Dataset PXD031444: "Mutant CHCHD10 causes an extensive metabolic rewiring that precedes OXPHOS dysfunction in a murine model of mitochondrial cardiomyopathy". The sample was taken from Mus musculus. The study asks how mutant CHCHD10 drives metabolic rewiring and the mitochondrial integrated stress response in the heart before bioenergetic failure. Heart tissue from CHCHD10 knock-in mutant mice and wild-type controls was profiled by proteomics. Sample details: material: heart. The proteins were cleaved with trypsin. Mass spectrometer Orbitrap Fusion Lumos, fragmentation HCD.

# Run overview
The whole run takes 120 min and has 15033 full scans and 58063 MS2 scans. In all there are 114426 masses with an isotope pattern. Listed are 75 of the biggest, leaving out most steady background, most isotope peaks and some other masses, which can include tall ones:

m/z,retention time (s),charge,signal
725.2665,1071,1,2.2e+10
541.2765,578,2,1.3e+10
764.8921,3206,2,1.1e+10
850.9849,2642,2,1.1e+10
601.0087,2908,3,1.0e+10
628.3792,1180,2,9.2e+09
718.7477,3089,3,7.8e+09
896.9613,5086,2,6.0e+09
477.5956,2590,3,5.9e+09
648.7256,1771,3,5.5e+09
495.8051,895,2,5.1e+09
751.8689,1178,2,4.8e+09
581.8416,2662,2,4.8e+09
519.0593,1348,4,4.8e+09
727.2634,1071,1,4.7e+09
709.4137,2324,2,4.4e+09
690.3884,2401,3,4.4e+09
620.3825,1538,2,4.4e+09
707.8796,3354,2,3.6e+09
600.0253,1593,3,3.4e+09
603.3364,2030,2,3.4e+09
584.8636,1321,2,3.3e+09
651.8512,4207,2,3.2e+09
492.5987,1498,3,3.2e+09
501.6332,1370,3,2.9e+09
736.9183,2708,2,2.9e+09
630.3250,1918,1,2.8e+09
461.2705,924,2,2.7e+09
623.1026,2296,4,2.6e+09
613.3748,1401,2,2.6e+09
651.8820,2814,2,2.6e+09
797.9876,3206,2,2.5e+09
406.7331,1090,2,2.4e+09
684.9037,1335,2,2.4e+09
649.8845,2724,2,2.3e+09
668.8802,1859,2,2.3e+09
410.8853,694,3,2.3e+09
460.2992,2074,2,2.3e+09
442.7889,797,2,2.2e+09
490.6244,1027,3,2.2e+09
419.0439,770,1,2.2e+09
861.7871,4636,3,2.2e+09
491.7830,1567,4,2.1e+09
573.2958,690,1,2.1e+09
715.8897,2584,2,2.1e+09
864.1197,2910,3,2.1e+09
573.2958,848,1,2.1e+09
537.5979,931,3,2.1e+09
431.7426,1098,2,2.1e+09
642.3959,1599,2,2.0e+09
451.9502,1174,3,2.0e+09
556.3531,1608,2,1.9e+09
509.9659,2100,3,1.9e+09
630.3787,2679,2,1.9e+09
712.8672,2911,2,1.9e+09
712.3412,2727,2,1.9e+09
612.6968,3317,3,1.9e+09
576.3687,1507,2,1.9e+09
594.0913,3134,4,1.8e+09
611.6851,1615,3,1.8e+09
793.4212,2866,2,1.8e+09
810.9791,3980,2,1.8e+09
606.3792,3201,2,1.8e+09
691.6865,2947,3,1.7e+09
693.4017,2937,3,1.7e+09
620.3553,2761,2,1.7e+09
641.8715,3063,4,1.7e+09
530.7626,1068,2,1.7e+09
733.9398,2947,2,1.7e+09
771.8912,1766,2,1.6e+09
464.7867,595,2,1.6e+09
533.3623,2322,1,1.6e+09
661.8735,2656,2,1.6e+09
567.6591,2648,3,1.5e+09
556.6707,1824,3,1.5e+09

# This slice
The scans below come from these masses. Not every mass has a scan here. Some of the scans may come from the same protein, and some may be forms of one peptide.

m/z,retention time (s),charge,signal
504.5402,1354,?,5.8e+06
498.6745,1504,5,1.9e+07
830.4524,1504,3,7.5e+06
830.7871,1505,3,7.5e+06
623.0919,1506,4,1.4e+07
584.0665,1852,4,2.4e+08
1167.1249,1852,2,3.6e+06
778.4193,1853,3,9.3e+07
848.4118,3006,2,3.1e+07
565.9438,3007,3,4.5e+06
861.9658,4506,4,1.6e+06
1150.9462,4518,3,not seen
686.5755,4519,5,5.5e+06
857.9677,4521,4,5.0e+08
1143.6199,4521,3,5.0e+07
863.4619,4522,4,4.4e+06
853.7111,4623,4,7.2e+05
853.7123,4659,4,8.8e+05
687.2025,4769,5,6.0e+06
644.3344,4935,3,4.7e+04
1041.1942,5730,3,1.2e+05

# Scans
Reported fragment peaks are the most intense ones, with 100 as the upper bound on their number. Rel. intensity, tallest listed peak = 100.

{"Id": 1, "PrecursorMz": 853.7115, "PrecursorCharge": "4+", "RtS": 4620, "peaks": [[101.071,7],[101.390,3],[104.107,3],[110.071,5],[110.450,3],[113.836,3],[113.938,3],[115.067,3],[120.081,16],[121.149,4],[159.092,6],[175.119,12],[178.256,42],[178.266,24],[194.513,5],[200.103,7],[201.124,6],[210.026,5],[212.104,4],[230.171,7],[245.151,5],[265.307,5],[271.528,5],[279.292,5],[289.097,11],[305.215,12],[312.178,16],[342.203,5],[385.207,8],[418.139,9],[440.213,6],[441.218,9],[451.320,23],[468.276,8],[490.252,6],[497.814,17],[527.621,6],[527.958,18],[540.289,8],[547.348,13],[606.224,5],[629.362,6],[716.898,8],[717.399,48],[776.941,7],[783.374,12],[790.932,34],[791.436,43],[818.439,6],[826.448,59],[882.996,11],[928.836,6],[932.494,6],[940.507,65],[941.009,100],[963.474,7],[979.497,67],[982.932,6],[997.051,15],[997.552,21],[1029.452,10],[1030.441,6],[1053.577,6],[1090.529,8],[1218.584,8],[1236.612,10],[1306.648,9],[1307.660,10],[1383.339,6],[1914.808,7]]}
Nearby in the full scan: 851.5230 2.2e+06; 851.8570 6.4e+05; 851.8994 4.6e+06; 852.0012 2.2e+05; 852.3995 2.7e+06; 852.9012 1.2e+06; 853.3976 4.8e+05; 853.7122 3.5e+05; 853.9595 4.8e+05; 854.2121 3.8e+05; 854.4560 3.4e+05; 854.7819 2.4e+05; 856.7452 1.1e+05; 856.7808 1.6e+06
Explained peaks:
ion	m/z
y1	175.119
y2	312.178
y3	441.218
y4	540.289
y6	783.374
y8	979.497
y8^2	490.252
y11	1306.648
b3^2	497.814
b4^2	547.348
b7^2	717.399
b8^2	790.932
b9^2	826.448
b10^2	882.996
b11^2	940.507
b12^2	997.051
y9-NH3	1090.529
y10-NH3	1218.584
internal AQ	200.103
internal IDL	342.203
internal PVNE	440.213
immonium Q	101.071
immonium H	110.071
immonium F	120.081
tag ion	305.215
b8^2 isotope	791.436
b11^2 isotope	941.009
b12^2 isotope	997.552
y11 isotope	1307.660
Peptide candidates:
* [TMTpro]-QK[TMTpro]EVNEN[Ammonia-loss]FAIDLIAQQPVNEVEHR (confidence 0.35)
* [TMTpro]-QK[TMTpro]EVN[Ammonia-loss]ENFAIDLIAQQPVNEVEHR (confidence 0.35)
* anything else (confidence 0.30)
Protein: NADH dehydrogenase [ubiquinone] iron-sulfur protein 6, mitochondrial (Ndufs6, P52503), if the peptide is right

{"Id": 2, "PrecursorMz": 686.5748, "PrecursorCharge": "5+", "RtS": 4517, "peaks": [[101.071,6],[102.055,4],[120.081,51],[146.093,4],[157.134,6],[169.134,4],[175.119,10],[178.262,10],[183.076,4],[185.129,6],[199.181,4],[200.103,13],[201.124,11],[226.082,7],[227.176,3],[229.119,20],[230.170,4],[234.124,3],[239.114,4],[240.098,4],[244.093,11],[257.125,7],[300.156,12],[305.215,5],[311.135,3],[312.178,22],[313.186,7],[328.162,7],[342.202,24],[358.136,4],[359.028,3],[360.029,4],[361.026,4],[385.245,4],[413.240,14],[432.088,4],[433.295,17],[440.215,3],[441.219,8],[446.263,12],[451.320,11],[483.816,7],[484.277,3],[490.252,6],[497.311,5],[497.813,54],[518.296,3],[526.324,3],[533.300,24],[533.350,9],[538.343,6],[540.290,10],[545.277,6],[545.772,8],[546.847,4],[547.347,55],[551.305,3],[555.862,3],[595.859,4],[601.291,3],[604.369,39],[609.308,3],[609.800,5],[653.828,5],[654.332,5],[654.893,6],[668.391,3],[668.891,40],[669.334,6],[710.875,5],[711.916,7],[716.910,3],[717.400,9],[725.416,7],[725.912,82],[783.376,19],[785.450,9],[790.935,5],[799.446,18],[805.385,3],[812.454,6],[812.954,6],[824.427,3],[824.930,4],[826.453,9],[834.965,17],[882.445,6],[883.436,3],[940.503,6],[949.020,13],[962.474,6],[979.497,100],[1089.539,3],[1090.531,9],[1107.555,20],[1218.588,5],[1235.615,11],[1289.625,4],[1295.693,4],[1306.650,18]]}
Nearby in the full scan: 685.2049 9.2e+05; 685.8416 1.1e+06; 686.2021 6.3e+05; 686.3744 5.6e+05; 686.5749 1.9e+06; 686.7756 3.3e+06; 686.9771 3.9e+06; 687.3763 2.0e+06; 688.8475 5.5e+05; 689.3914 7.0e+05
Explained peaks:
ion	m/z
y1	175.119
y2	312.178
y3	441.219
y4	540.290
y5	669.334
y6	783.376
y7	882.445
y8	979.497
y8^2	490.252
y9	1107.555
y10	1235.615
y11	1306.650
y11^2	653.828
y14^2	824.427
b2^2	433.295
b3^2	497.813
b4^2	547.347
b5^2	604.369
b6^2	668.891
b7^2	725.912
b8^2	799.446
b9^2	834.965
b11^2	949.020
y8-NH3	962.474
y9-H2O	1089.539
y9-NH3	1090.531
y9-H2O^2	545.277
y9-NH3^2	545.772
y10-NH3	1218.588
y10-H2O^2	609.308
y10-NH3^2	609.800
y11-NH3	1289.625
b4-H2O^2	538.343
b5-NH3^2	595.859
b7-H2O^2	716.910
b7-NH3^2	717.400
b8-NH3^2	790.935
b9-NH3^2	826.453
b11-NH3^2	940.503
internal AI-CO	157.134
internal AI	185.129
internal LI-CO	199.181
internal AQ	200.103
internal EV-CO	201.124
internal NE-H2O	226.082
internal LI	227.176
internal EV	229.119
internal NE	244.093
internal QQ	257.125
internal AID	300.156
internal IAQ	313.186
internal AQQ	328.162
internal IDL	342.202
internal NEN	358.136
internal AIDL	413.240
internal PVNE	440.215
immonium Q	101.071
immonium E	102.055
immonium F	120.081
tag ion	305.215
y11^2 isotope	654.332
y14^2 isotope	824.930
Peptide candidates:
* [TMTpro]-QK[TMTpro]EVNENFAIDLIAQQPVNEVEHR (confidence 0.99)
Protein: NADH dehydrogenase [ubiquinone] iron-sulfur protein 6, mitochondrial (Ndufs6, P52503)

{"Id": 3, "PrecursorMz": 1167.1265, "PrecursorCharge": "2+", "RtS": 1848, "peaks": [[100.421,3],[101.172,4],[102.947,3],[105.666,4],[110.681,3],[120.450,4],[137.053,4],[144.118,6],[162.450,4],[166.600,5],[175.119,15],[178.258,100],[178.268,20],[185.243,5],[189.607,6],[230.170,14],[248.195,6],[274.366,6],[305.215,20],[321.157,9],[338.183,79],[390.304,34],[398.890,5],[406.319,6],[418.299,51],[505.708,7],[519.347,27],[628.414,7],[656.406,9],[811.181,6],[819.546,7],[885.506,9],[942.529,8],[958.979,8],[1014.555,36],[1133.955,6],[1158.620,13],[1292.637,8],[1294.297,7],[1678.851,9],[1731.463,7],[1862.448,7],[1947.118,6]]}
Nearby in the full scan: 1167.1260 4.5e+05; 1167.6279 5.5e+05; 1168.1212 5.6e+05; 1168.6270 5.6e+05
Explained peaks:
ion	m/z
y1	175.119
y2	338.183
y4	885.506
y5	1014.555
y7	1292.637
b1	418.299
b2	519.347
b3	656.406
b6	942.529
y2-NH3	321.157
a1	390.304
a3	628.414
prec-NH3^2	1158.620
tag ion	305.215
Peptide candidates:
* [TMTpro]-ITHTGQVYDEK[TMTpro]DYR (confidence 0.99)
Protein: NADH dehydrogenase [ubiquinone] iron-sulfur protein 6, mitochondrial (Ndufs6, P52503)

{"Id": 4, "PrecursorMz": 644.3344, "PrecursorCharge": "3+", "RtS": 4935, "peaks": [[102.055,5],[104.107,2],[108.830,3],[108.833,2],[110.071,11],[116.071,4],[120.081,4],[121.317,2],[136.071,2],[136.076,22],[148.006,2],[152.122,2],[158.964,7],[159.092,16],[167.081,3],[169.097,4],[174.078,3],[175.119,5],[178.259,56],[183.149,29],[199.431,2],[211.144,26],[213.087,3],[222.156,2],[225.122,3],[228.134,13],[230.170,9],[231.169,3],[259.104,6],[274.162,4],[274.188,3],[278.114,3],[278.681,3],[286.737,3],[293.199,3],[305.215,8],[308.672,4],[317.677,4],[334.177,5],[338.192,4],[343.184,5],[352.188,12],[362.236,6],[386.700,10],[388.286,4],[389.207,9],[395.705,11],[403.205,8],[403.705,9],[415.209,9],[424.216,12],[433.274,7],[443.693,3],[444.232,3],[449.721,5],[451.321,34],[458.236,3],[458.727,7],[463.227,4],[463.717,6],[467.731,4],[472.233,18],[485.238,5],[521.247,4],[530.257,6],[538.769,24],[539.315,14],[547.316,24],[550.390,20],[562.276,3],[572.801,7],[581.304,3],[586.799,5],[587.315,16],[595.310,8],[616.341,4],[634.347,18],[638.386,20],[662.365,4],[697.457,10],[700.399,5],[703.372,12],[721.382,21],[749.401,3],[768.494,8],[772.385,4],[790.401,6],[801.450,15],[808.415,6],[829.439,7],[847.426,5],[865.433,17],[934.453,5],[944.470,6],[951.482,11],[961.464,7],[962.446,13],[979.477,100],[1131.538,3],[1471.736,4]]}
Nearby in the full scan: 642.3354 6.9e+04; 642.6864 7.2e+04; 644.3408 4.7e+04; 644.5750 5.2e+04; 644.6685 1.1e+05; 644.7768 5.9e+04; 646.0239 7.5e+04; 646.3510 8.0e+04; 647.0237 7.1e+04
Explained peaks:
ion	m/z
y1	175.119
y2	274.188
y5	587.315
y6	700.399
y7	829.439
y8	944.470
b2	539.315
b3	638.386
b4	801.450
immonium E	102.055
immonium Y	136.076
immonium W	159.092
tag ion	305.215
Peptide candidates:
* [TMTpro]-YAVYWDELPSEVR (confidence 0.90)
Protein: Triacylglycerol hydrolase DDHD2 (Ddhd2, Q80Y98)

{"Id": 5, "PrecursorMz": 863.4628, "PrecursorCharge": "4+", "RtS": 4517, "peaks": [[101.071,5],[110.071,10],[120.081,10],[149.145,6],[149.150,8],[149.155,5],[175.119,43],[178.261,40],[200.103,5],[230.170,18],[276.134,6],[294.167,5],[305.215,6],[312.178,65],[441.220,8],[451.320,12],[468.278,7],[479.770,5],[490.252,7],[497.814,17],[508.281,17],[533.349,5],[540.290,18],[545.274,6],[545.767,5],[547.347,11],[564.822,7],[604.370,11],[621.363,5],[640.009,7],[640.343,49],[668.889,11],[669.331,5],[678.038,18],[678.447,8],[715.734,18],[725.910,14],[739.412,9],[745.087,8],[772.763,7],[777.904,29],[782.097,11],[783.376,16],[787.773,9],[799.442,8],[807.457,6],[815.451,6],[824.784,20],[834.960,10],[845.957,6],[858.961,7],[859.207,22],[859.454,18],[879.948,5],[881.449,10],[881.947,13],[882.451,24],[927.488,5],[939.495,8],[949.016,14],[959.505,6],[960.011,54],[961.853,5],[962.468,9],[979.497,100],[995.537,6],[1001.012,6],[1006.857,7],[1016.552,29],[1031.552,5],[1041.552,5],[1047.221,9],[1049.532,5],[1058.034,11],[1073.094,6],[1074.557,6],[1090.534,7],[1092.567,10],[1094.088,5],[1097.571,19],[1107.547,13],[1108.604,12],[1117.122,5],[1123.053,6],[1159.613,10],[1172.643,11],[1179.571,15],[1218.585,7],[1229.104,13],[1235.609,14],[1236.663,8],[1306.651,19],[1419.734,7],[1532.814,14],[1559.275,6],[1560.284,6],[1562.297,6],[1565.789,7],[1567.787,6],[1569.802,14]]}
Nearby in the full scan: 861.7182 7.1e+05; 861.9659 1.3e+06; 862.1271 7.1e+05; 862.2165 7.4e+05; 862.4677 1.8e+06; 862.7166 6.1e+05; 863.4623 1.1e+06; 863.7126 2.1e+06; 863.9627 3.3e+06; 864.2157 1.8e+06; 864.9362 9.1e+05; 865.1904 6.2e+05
Against scan 2, this peptide measures about 21.98 Da heavier. The peaks in common include scan 2's y5, y6, y7, y8, y8^2, y9, y10 and y11. Shifted by that mass, divided by the ion's charge: that scan's b11^2 to 960.011.
Explained peaks:
ion	m/z
y1	175.119
y2	312.178
y3	441.220
y4	540.290
y5	669.331
y6	783.376
y7	882.451
y8	979.497
y8^2	490.252
y9	1107.547
y10	1235.609
y11	1306.651
y12	1419.734
y13	1532.814
y17^2	1001.012
y18^2	1058.034
y20^2	1179.571
y21^2	1229.104
y23^3	1006.857
b3^2	497.814
b4^2	547.347
b5^2	604.370
b6^2	668.889
b7^2	725.910
b8^2	799.442
b9^2	834.960
b11^2	960.011
b12^2	1016.552
b13^2	1073.094
b14^2	1108.604
b15^2	1172.643
b16^2	1236.663
y2-H2O	294.167
y8-NH3	962.468
y9-NH3	1090.534
y9-H2O^2	545.274
y9-NH3^2	545.767
y10-NH3	1218.585
prec-H2O^4	858.961
prec-NH3^4	859.207
internal AQ	200.103
immonium Q	101.071
immonium H	110.071
immonium F	120.081
tag ion	305.215
prec-NH3^4 isotope	859.454
Peptide candidates:
* [TMTpro]-QK[TMTpro]EVNENFAIDLIAQQPVNEVEHR, carrying a sodium ion in place of a proton (+21.982 Da) at an undetermined site (confidence 0.90)
Protein: NADH dehydrogenase [ubiquinone] iron-sulfur protein 6, mitochondrial (Ndufs6, P52503)

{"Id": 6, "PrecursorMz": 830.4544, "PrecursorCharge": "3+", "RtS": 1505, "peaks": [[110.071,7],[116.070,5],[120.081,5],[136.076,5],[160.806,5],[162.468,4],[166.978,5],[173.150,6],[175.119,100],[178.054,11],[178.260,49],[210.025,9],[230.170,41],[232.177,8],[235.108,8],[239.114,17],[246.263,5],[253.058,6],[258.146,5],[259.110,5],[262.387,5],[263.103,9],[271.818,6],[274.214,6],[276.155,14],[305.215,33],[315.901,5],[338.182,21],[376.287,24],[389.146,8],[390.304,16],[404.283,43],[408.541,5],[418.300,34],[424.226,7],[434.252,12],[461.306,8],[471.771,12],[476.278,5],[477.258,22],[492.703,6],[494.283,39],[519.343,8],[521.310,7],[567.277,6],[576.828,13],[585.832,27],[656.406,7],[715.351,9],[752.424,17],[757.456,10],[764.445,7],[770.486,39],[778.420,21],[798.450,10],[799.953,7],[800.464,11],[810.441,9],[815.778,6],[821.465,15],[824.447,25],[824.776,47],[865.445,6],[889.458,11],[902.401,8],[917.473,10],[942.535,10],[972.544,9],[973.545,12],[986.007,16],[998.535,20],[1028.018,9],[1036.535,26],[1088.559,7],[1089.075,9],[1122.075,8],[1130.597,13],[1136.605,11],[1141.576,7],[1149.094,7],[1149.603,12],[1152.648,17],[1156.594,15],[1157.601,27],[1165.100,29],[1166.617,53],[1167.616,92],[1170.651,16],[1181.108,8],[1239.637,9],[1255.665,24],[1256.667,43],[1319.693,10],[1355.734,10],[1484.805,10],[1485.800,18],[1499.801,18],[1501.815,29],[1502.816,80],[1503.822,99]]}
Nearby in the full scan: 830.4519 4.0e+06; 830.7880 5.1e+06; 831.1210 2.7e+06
Against scan 3, this peptide measures about 156.10 Da heavier. Recurring here: scan 3's b1, b2, b3, b6 and y1. Moved by the same mass: scan 3's y2 to 494.283 (y3 here), y5 to 1170.651 (y6 here).
Explained peaks:
ion	m/z
y1	175.119
y3	494.283
y6	1170.651
y6^2	585.832
y12^2	917.473
y13^2	986.007
y14^2	1036.535
b1	418.300
b2	519.343
b3	656.406
b4	757.456
b6	942.535
b6^2	471.771
b7^2	521.310
b9	1319.693
b12^2	998.535
y3-NH3	477.258
y6-H2O	1152.648
y6-H2O^2	576.828
y14-NH3^2	1028.018
b14-NH3^2	1149.603
a1	390.304
prec-H2O^3	824.447
prec-NH3^3	824.776
immonium H	110.071
immonium Y	136.076
tag ion	305.215
Peptide candidates:
* [TMTpro]-ITHTGQVYDEK[TMTpro]DYRR (confidence 0.99)
Protein: NADH dehydrogenase [ubiquinone] iron-sulfur protein 6, mitochondrial (Ndufs6, P52503)

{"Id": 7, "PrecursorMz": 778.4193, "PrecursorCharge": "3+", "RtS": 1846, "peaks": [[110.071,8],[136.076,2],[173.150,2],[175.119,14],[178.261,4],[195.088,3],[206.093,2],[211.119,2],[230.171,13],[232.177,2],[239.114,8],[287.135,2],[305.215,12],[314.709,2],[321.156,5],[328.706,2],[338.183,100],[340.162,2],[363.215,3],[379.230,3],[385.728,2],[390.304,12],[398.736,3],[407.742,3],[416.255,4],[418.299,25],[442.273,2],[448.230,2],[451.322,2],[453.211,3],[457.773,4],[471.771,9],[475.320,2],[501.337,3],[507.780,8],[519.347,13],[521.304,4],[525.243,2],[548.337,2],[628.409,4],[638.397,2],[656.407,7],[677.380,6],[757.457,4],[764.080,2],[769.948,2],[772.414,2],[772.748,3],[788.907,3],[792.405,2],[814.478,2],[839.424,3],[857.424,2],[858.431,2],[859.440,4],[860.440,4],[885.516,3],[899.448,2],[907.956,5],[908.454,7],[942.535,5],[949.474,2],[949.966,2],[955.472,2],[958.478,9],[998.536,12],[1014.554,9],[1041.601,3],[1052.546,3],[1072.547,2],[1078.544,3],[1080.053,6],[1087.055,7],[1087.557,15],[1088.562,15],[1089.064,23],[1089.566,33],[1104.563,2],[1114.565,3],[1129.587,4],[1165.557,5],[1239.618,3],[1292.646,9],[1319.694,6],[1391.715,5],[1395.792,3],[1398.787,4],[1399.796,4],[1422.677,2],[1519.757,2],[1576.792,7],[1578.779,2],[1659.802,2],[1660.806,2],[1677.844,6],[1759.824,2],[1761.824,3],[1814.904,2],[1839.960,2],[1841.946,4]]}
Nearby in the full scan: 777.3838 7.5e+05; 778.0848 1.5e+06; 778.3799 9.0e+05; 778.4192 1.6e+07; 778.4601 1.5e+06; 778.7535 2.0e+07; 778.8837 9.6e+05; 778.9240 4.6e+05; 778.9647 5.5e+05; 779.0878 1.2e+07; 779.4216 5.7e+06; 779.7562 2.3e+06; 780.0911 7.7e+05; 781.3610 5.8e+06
The same neutral mass as scan 3, at another charge and at about the same time. The peaks in common include that scan's b2, b3, b6, y1, y2, y4, y5 and y7.
Explained peaks:
ion	m/z
y1	175.119
y2	338.183
y3	453.211
y4	885.516
y5	1014.554
y5^2	507.780
y6	1129.587
y7	1292.646
y8	1391.715
y10	1576.792
y10^2	788.907
y11	1677.844
y11^2	839.424
y12	1814.904
y12^2	907.956
y13^2	958.478
b1	418.299
b2	519.347
b3	656.407
b3^2	328.706
b4	757.457
b4^2	379.230
b5	814.478
b5^2	407.742
b6	942.535
b6^2	471.771
b7	1041.601
b7^2	521.304
b9	1319.694
b12^2	998.536
y2-NH3	321.156
y11-NH3	1660.806
y12-NH3^2	899.448
y13-H2O^2	949.474
y13-NH3^2	949.966
b2-H2O	501.337
b3-H2O	638.397
b5-H2O^2	398.736
a1	390.304
a3	628.409
prec-H2O^3	772.414
prec-NH3^3	772.748
internal TH-CO	211.119
internal TH	239.114
internal TGQ	287.135
internal THT	340.162
internal K[TMTpro]D	548.337
internal DEK[TMTpro]	677.380
internal DEK[TMTpro]D	792.405
immonium H	110.071
immonium Y	136.076
tag ion	305.215
y12^2 isotope	908.454
Peptide candidates:
* [TMTpro]-ITHTGQVYDEK[TMTpro]DYR (confidence 0.99)
Protein: NADH dehydrogenase [ubiquinone] iron-sulfur protein 6, mitochondrial (Ndufs6, P52503)

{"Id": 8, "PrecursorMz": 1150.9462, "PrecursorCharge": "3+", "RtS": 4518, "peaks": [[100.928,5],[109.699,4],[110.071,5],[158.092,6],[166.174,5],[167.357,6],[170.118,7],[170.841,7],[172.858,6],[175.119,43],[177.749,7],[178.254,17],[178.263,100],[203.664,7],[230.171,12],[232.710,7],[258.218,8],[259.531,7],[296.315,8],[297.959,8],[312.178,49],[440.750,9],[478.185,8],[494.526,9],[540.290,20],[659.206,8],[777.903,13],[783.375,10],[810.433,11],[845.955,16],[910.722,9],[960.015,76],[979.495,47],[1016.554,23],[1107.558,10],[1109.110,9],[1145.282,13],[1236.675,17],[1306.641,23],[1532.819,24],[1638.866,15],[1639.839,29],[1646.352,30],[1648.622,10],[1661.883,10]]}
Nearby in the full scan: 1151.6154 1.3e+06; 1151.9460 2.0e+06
Explained peaks:
ion	m/z
y1	175.119
y2	312.178
y4	540.290
y6	783.375
y8	979.495
y9	1107.558
y11	1306.641
y13	1532.819
b8^2	810.433
b9^2	845.955
b11^2	960.015
b12^2	1016.554
b16^2	1236.675
b23^2	1638.866
y1-NH3	158.092
prec-NH3^3	1145.282
immonium H	110.071
Peptide candidates:
* [TMTpro]-QK[TMTpro]EVNENFAIDLIAQQPVNEVEHR and a sodium ion in place of a proton (+21.982 Da), position not fixed by the fragments (confidence 0.40)
* anything else (confidence 0.60)
Protein: NADH dehydrogenase [ubiquinone] iron-sulfur protein 6, mitochondrial (Ndufs6, P52503), if the peptide is right

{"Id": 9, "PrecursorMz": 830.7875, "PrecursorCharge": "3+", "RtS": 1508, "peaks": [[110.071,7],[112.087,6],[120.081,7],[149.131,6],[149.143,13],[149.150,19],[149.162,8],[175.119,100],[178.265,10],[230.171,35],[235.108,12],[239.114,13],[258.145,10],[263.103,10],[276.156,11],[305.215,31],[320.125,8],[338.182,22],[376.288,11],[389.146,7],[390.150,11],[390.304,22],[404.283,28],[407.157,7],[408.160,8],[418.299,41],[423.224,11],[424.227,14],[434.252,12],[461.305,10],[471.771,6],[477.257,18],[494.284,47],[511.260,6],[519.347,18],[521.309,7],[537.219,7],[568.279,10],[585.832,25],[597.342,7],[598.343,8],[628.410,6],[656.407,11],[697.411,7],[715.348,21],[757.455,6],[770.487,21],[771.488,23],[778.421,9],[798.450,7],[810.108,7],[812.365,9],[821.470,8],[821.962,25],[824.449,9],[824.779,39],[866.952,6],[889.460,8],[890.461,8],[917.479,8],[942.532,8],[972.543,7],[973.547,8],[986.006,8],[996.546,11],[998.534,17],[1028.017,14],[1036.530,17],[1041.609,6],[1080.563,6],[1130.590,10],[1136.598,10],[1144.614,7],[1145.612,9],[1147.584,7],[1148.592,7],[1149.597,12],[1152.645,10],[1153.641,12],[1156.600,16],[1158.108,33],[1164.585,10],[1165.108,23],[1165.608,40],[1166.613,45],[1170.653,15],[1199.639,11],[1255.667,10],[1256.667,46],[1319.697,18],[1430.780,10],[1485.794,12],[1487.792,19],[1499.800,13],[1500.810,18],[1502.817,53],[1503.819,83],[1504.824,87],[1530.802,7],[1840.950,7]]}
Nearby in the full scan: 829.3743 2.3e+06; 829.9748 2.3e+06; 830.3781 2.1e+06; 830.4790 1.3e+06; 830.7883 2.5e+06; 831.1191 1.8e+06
Explained peaks:
ion	m/z
y1	175.119
y3	494.284
y6	1170.653
y6^2	585.832
y11^2	866.952
y12^2	917.479
y13^2	986.006
y14^2	1036.530
b1	418.299
b2	519.347
b3	656.407
b4	757.455
b6	942.532
b6^2	471.771
b7	1041.609
b7^2	521.309
b9	1319.697
b12^2	998.534
y3-NH3	477.257
y6-H2O	1152.645
y6-NH3	1153.641
y9-NH3	1530.802
y14-NH3^2	1028.017
b14-NH3^2	1149.597
a1	390.304
a3	628.410
prec-H2O^3	824.449
prec-NH3^3	824.779
immonium H	110.071
immonium R-NH3	112.087
tag ion	305.215
Peptide candidates:
* [TMTpro]-ITHTGQVYDEK[TMTpro]DYRR via the M+1 peak (confidence 0.99)
Protein: NADH dehydrogenase [ubiquinone] iron-sulfur protein 6, mitochondrial (Ndufs6, P52503)

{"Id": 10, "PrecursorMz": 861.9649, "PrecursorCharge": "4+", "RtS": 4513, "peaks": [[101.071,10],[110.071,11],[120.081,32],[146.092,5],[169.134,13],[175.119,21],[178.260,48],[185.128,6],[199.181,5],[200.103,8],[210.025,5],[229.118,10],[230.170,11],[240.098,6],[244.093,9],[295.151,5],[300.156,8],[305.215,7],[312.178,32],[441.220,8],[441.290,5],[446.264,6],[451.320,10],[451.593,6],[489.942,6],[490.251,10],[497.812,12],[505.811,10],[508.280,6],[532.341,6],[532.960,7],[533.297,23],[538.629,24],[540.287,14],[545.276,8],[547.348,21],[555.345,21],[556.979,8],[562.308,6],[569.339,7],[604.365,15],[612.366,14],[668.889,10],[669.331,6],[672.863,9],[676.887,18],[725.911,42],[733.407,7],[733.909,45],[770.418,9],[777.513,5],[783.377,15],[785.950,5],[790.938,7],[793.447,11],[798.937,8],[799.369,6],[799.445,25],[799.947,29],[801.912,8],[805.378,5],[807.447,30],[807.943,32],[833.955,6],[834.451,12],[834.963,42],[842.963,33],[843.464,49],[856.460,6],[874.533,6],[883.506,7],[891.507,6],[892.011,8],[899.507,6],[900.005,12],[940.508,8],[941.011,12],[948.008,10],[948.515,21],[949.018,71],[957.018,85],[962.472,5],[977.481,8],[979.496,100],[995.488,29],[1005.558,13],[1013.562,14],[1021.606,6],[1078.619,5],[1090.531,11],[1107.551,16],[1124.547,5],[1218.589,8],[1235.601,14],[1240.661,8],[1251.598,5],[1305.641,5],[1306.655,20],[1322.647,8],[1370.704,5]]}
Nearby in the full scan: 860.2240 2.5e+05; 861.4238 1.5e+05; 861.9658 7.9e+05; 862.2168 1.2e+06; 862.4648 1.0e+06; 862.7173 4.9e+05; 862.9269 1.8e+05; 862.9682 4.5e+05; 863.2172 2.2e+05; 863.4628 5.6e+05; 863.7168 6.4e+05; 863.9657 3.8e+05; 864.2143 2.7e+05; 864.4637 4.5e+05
Explained peaks: no assignments
Peptide candidates: no reliable match

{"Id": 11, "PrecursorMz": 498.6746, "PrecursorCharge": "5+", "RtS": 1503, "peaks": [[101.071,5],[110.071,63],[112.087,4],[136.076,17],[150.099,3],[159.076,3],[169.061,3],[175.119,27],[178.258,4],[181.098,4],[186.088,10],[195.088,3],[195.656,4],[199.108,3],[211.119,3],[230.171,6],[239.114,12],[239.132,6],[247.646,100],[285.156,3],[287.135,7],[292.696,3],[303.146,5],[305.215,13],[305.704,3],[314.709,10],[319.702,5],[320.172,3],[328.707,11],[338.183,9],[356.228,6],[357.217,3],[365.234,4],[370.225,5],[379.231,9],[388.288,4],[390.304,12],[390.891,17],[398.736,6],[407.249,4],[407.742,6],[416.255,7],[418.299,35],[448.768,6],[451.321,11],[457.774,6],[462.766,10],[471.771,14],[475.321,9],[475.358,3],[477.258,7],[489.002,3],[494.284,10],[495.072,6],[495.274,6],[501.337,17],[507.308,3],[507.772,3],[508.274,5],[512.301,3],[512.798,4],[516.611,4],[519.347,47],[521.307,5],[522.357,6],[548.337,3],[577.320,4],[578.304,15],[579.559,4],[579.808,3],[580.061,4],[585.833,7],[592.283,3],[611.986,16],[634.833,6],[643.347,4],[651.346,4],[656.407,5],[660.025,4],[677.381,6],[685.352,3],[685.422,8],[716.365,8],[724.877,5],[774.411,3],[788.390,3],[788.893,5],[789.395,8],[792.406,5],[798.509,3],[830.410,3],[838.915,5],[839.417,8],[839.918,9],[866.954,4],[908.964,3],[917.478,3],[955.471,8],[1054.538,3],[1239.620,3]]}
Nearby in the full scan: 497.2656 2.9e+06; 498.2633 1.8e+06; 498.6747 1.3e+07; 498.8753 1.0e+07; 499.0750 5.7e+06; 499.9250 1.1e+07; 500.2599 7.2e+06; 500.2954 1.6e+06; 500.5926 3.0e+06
The same neutral mass as scan 6, at another charge and at about the same time. The peaks in common include scan 6's b2, b3, b6^2, b7^2, y1, y3, y6^2 and y12^2.
Explained peaks:
ion	m/z
y1	175.119
y3	494.284
y3^2	247.646
y6^2	585.833
y6^3	390.891
y7^2	643.347
y9^2	774.411
y9^3	516.611
y11^2	866.954
y11^3	578.304
y12^2	917.478
y12^3	611.986
b1	418.299
b2	519.347
b3	656.407
b3^2	328.707
b4^2	379.231
b5^2	407.742
b6^2	471.771
b7^2	521.307
b10^2	724.877
y3-NH3	477.258
y3-NH3^2	239.132
y4-NH3	592.283
y6-NH3^2	577.320
y7-NH3^2	634.833
y12-NH3^2	908.964
b2-H2O	501.337
b3-H2O^2	319.702
b4-H2O^2	370.225
b5-H2O^2	398.736
b6-H2O^2	462.766
b7-H2O^2	512.301
b9-H2O^2	651.346
b10-NH3^2	716.365
a1	390.304
prec-H2O^5	495.072
prec-NH3^5	495.274
internal TG	159.076
internal GQ	186.088
internal TH-CO	211.119
internal TH	239.114
internal GQV	285.156
internal TGQ	287.135
internal YR	320.172
internal K[TMTpro]D	548.337
internal DEK[TMTpro]	677.381
internal DEK[TMTpro]D	792.406
immonium Q	101.071
immonium H	110.071
immonium R-NH3	112.087
immonium Y	136.076
tag ion	305.215
Peptide candidates:
* [TMTpro]-ITHTGQVYDEK[TMTpro]DYRR (confidence 0.99)
Protein: NADH dehydrogenase [ubiquinone] iron-sulfur protein 6, mitochondrial (Ndufs6, P52503)

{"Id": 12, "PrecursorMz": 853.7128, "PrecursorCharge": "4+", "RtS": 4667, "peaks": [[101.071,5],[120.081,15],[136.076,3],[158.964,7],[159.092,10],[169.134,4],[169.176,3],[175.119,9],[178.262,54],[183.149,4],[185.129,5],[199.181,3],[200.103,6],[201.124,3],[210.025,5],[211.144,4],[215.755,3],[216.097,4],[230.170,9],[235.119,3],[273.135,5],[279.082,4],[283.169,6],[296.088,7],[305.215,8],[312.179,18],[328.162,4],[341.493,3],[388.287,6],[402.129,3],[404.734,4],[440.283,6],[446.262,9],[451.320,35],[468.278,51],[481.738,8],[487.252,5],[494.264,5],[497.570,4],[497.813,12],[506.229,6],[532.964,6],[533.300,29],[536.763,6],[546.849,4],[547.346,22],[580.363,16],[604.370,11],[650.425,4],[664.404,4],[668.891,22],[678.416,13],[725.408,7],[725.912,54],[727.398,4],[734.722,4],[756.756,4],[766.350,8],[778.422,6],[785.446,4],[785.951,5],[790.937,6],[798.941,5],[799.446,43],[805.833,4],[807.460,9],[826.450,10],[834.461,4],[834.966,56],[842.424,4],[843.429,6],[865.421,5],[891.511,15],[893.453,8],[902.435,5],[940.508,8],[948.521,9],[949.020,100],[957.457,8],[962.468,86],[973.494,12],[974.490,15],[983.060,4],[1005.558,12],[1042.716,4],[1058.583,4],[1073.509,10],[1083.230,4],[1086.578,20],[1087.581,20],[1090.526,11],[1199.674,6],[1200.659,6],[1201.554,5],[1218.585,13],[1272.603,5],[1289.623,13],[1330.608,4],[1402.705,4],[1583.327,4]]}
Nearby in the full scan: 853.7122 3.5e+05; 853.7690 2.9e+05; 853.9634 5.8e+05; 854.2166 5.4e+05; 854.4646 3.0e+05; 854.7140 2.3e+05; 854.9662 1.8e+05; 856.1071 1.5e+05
Against scan 2, this peptide measures about 17.02 Da lighter. Shared peaks include scan 2's b5^2, b6^2, b7^2, b8^2, b9^2, b11^2, y1 and y2. Shifted by that mass, divided by the ion's charge: that scan's y6 to 766.350, y7 to 865.421, y8 to 962.468, y8^2 to 481.738, y9 to 1090.526.
Explained peaks:
ion	m/z
y1	175.119
y2	312.179
y6	766.350
y7	865.421
y8	962.468
y8^2	481.738
y9	1090.526
y10	1218.585
y11	1289.623
y12	1402.705
b3^2	497.813
b4^2	547.346
b5^2	604.370
b6^2	668.891
b7^2	725.912
b8^2	799.446
b9^2	834.966
b10^2	891.511
b11^2	949.020
b12^2	1005.558
y9-NH3	1073.509
y9-H2O^2	536.763
y10-NH3	1201.554
y11-NH3	1272.603
b8-NH3^2	790.937
b9-NH3^2	826.450
b11-NH3^2	940.508
internal AI	185.129
internal AQ	200.103
internal AQQ	328.162
immonium Q	101.071
immonium F	120.081
tag ion	305.215
Peptide candidates:
* [TMTpro]-QK[TMTpro]EVNENFAIDLIAQQPVN[Ammonia-loss]EVEHR (confidence 0.65)
* anything else (confidence 0.35)
Protein: NADH dehydrogenase [ubiquinone] iron-sulfur protein 6, mitochondrial (Ndufs6, P52503), if the peptide is right

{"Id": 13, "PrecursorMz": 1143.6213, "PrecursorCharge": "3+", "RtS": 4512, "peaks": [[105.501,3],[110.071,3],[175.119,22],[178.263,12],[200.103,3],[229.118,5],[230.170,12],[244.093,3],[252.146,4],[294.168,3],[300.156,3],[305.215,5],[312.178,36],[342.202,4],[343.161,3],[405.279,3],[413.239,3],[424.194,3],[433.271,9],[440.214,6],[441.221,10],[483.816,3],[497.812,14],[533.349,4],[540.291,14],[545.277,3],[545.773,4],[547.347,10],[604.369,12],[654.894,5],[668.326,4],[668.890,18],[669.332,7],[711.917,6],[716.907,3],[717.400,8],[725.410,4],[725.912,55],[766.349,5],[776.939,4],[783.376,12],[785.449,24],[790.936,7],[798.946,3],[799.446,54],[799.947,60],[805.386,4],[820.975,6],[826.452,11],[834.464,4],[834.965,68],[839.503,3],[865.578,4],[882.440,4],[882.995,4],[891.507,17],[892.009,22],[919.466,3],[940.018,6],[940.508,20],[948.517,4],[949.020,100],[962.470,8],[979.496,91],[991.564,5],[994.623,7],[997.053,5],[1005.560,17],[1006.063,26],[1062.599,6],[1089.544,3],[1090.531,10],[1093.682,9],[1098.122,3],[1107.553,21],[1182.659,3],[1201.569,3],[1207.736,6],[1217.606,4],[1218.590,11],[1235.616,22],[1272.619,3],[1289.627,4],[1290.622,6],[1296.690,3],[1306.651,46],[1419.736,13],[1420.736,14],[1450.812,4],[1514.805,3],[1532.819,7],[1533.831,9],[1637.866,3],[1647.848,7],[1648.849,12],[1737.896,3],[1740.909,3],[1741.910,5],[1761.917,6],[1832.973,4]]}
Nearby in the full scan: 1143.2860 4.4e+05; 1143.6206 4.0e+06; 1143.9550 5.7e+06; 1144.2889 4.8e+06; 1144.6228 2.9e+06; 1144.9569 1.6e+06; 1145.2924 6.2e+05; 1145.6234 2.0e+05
Same neutral mass as scan 2, in a different charge state and at about the same time. The peaks in common include that scan's y4, y5, y6, y7, y8, y9, y10 and y11.
Explained peaks:
ion	m/z
y1	175.119
y2	312.178
y3	441.221
y4	540.291
y5	669.332
y6	783.376
y7	882.440
y8	979.496
y9	1107.553
y10	1235.616
y11	1306.651
y12	1419.736
y13	1532.819
y14	1647.848
b1	433.271
b2	865.578
b3	994.623
b3^2	497.812
b4	1093.682
b4^2	547.347
b5	1207.736
b5^2	604.369
b6^2	668.890
b7	1450.812
b7^2	725.912
b8^2	799.446
b9^2	834.965
b10^2	891.507
b11^2	949.020
b12^2	1005.560
y2-H2O	294.168
y3-NH3	424.194
y6-NH3	766.349
y8-NH3	962.470
y9-H2O	1089.544
y9-NH3	1090.531
y9-H2O^2	545.277
y9-NH3^2	545.773
y10-H2O	1217.606
y10-NH3	1218.590
y11-NH3	1289.627
y13-H2O	1514.805
b7-H2O^2	716.907
b7-NH3^2	717.400
b8-NH3^2	790.936
b9-NH3^2	826.452
b10-NH3^2	882.995
b11-H2O^2	940.018
b11-NH3^2	940.508
b12-NH3^2	997.053
a1	405.279
internal AQ	200.103
internal EV	229.118
internal NE	244.093
internal AID	300.156
internal IDL	342.202
internal EVN	343.161
internal AIDL	413.239
internal PVNE	440.214
internal PVNEVE	668.326
immonium H	110.071
tag ion	305.215
b8^2 isotope	799.947
b10^2 isotope	892.009
b12^2 isotope	1006.063
y11-NH3 isotope	1290.622
y12 isotope	1420.736
y13 isotope	1533.831
y14 isotope	1648.849
Peptide candidates:
* [TMTpro]-QK[TMTpro]EVNENFAIDLIAQQPVNEVEHR (confidence 0.99)
Protein: NADH dehydrogenase [ubiquinone] iron-sulfur protein 6, mitochondrial (Ndufs6, P52503)

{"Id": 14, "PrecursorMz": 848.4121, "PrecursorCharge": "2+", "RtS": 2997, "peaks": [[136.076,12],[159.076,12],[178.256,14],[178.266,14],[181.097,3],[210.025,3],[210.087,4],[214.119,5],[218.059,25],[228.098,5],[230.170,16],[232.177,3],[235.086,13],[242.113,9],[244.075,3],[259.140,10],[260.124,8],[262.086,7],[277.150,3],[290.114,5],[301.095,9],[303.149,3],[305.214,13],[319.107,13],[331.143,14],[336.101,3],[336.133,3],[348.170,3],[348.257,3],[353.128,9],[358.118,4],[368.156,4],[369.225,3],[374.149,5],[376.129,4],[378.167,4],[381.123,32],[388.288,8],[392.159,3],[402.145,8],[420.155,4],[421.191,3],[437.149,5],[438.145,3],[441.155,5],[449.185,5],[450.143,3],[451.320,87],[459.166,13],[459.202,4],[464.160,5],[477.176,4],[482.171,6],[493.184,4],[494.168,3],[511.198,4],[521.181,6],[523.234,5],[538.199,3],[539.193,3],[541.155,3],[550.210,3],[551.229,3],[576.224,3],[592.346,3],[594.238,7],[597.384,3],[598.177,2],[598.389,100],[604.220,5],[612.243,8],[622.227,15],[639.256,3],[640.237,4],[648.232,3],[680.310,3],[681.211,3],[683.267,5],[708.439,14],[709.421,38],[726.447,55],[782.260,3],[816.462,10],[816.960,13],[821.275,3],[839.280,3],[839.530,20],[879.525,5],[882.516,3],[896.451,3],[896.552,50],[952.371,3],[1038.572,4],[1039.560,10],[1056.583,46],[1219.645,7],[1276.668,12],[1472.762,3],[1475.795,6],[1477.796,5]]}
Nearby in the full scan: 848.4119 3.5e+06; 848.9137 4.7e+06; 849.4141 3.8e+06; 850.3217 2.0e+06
Explained peaks:
ion	m/z
y1	451.320
y2	598.389
y3	726.447
y4	839.530
y5	896.552
y6	1056.583
y7	1219.645
y8	1276.668
b2	159.076
b3	260.124
b4	420.155
b5	477.176
b6	640.237
y3-H2O	708.439
y3-NH3	709.421
y5-NH3	879.525
y6-NH3	1039.560
b3-H2O	242.113
b4-H2O	402.145
b5-H2O	459.166
b6-H2O	622.227
b7-H2O	782.260
b8-H2O	839.280
b9-H2O	952.371
a4	392.159
a5	449.185
a6	612.243
internal C[Carbamidomethyl]G	218.059
internal TC[Carbamidomethyl]-H2O	244.075
internal TC[Carbamidomethyl]	262.086
internal GTC[Carbamidomethyl]-H2O	301.095
internal GTC[Carbamidomethyl]	319.107
internal C[Carbamidomethyl]GL	331.143
internal GTC[Carbamidomethyl]G	376.129
internal C[Carbamidomethyl]GY	381.123
internal GYC[Carbamidomethyl]G	438.145
internal C[Carbamidomethyl]GLQ	459.202
internal TC[Carbamidomethyl]GY	482.171
internal C[Carbamidomethyl]GYC[Carbamidomethyl]	541.155
immonium Y	136.076
tag ion	305.214
Peptide candidates:
* TGTC[Carbamidomethyl]GYC[Carbamidomethyl]GLQFK[TMTpro] (confidence 0.99)
Protein: NADH dehydrogenase [ubiquinone] iron-sulfur protein 6, mitochondrial (Ndufs6, P52503)

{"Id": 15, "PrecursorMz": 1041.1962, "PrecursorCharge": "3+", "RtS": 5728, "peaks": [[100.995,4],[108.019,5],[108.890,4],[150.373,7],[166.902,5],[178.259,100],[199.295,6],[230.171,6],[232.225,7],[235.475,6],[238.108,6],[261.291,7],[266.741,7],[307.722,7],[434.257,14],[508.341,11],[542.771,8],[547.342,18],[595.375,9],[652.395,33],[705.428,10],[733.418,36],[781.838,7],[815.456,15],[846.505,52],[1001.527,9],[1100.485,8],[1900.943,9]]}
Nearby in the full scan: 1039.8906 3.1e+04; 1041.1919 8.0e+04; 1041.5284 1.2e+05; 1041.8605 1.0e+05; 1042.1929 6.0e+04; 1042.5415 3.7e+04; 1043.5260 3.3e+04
Explained peaks:
ion	m/z
y2	508.341
y3	595.375
y4	652.395
y5	815.456
y7	1001.527
b1	434.257
b2	547.342
b3	733.418
b4	846.505
a3	705.428
Peptide candidates:
* [TMTpro]-ELWIPFNSEDSQQLEDAYGSGK[TMTpro] (confidence 0.90)
Protein: Triacylglycerol hydrolase DDHD2 (Ddhd2, Q80Y98)

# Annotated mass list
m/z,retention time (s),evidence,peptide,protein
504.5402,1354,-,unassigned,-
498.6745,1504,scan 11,[TMTpro]-ITHTGQVYDEK[TMTpro]DYRR,Ndufs6
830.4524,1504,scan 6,[TMTpro]-ITHTGQVYDEK[TMTpro]DYRR,Ndufs6
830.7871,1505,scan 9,[TMTpro]-ITHTGQVYDEK[TMTpro]DYRR via the M+1 peak,Ndufs6
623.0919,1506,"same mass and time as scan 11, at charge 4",[TMTpro]-ITHTGQVYDEK[TMTpro]DYRR,Ndufs6
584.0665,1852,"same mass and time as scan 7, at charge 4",[TMTpro]-ITHTGQVYDEK[TMTpro]DYR,Ndufs6
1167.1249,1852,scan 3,[TMTpro]-ITHTGQVYDEK[TMTpro]DYR,Ndufs6
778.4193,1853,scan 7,[TMTpro]-ITHTGQVYDEK[TMTpro]DYR,Ndufs6
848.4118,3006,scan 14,TGTC[Carbamidomethyl]GYC[Carbamidomethyl]GLQFK[TMTpro],Ndufs6
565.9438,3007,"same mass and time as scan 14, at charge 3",TGTC[Carbamidomethyl]GYC[Carbamidomethyl]GLQFK[TMTpro],Ndufs6
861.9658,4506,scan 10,unassigned,-
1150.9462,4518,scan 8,[TMTpro]-QK[TMTpro]EVNENFAIDLIAQQPVNEVEHR with a sodium ion in place of a proton (+21.982 Da) (unlocalised) (only a guess),"Ndufs6, if the peptide is right"
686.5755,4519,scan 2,[TMTpro]-QK[TMTpro]EVNENFAIDLIAQQPVNEVEHR,Ndufs6
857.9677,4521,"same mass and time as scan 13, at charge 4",[TMTpro]-QK[TMTpro]EVNENFAIDLIAQQPVNEVEHR,Ndufs6
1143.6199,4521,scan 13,[TMTpro]-QK[TMTpro]EVNENFAIDLIAQQPVNEVEHR,Ndufs6
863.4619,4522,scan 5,[TMTpro]-QK[TMTpro]EVNENFAIDLIAQQPVNEVEHR with a sodium ion in place of a proton (+21.982 Da); the site is not settled,Ndufs6
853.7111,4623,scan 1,[TMTpro]-QK[TMTpro]EVNEN[Ammonia-loss]FAIDLIAQQPVNEVEHR (only a guess),"Ndufs6, if the peptide is right"
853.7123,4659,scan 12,[TMTpro]-QK[TMTpro]EVNENFAIDLIAQQPVN[Ammonia-loss]EVEHR (uncertain),"Ndufs6, if the peptide is right"
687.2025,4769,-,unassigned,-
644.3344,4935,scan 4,[TMTpro]-YAVYWDELPSEVR,Ddhd2
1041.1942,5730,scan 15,[TMTpro]-ELWIPFNSEDSQQLEDAYGSGK[TMTpro],Ddhd2

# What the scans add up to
- Scans 2, 3, 5, 6, 7, 9, 11, 13 and 14: 4 peptides of NADH dehydrogenase [ubiquinone] iron-sulfur protein 6, mitochondrial (Ndufs6, P52503). These scans cover residues 31-45, 52-75 and 101-112 of its 116 residues. Scans 1, 8 and 12 may belong here too.
- Scans 4 and 15: 2 peptides of Triacylglycerol hydrolase DDHD2 (Ddhd2, Q80Y98). These scans cover residues 54-75 and 99-111 of its 699 residues.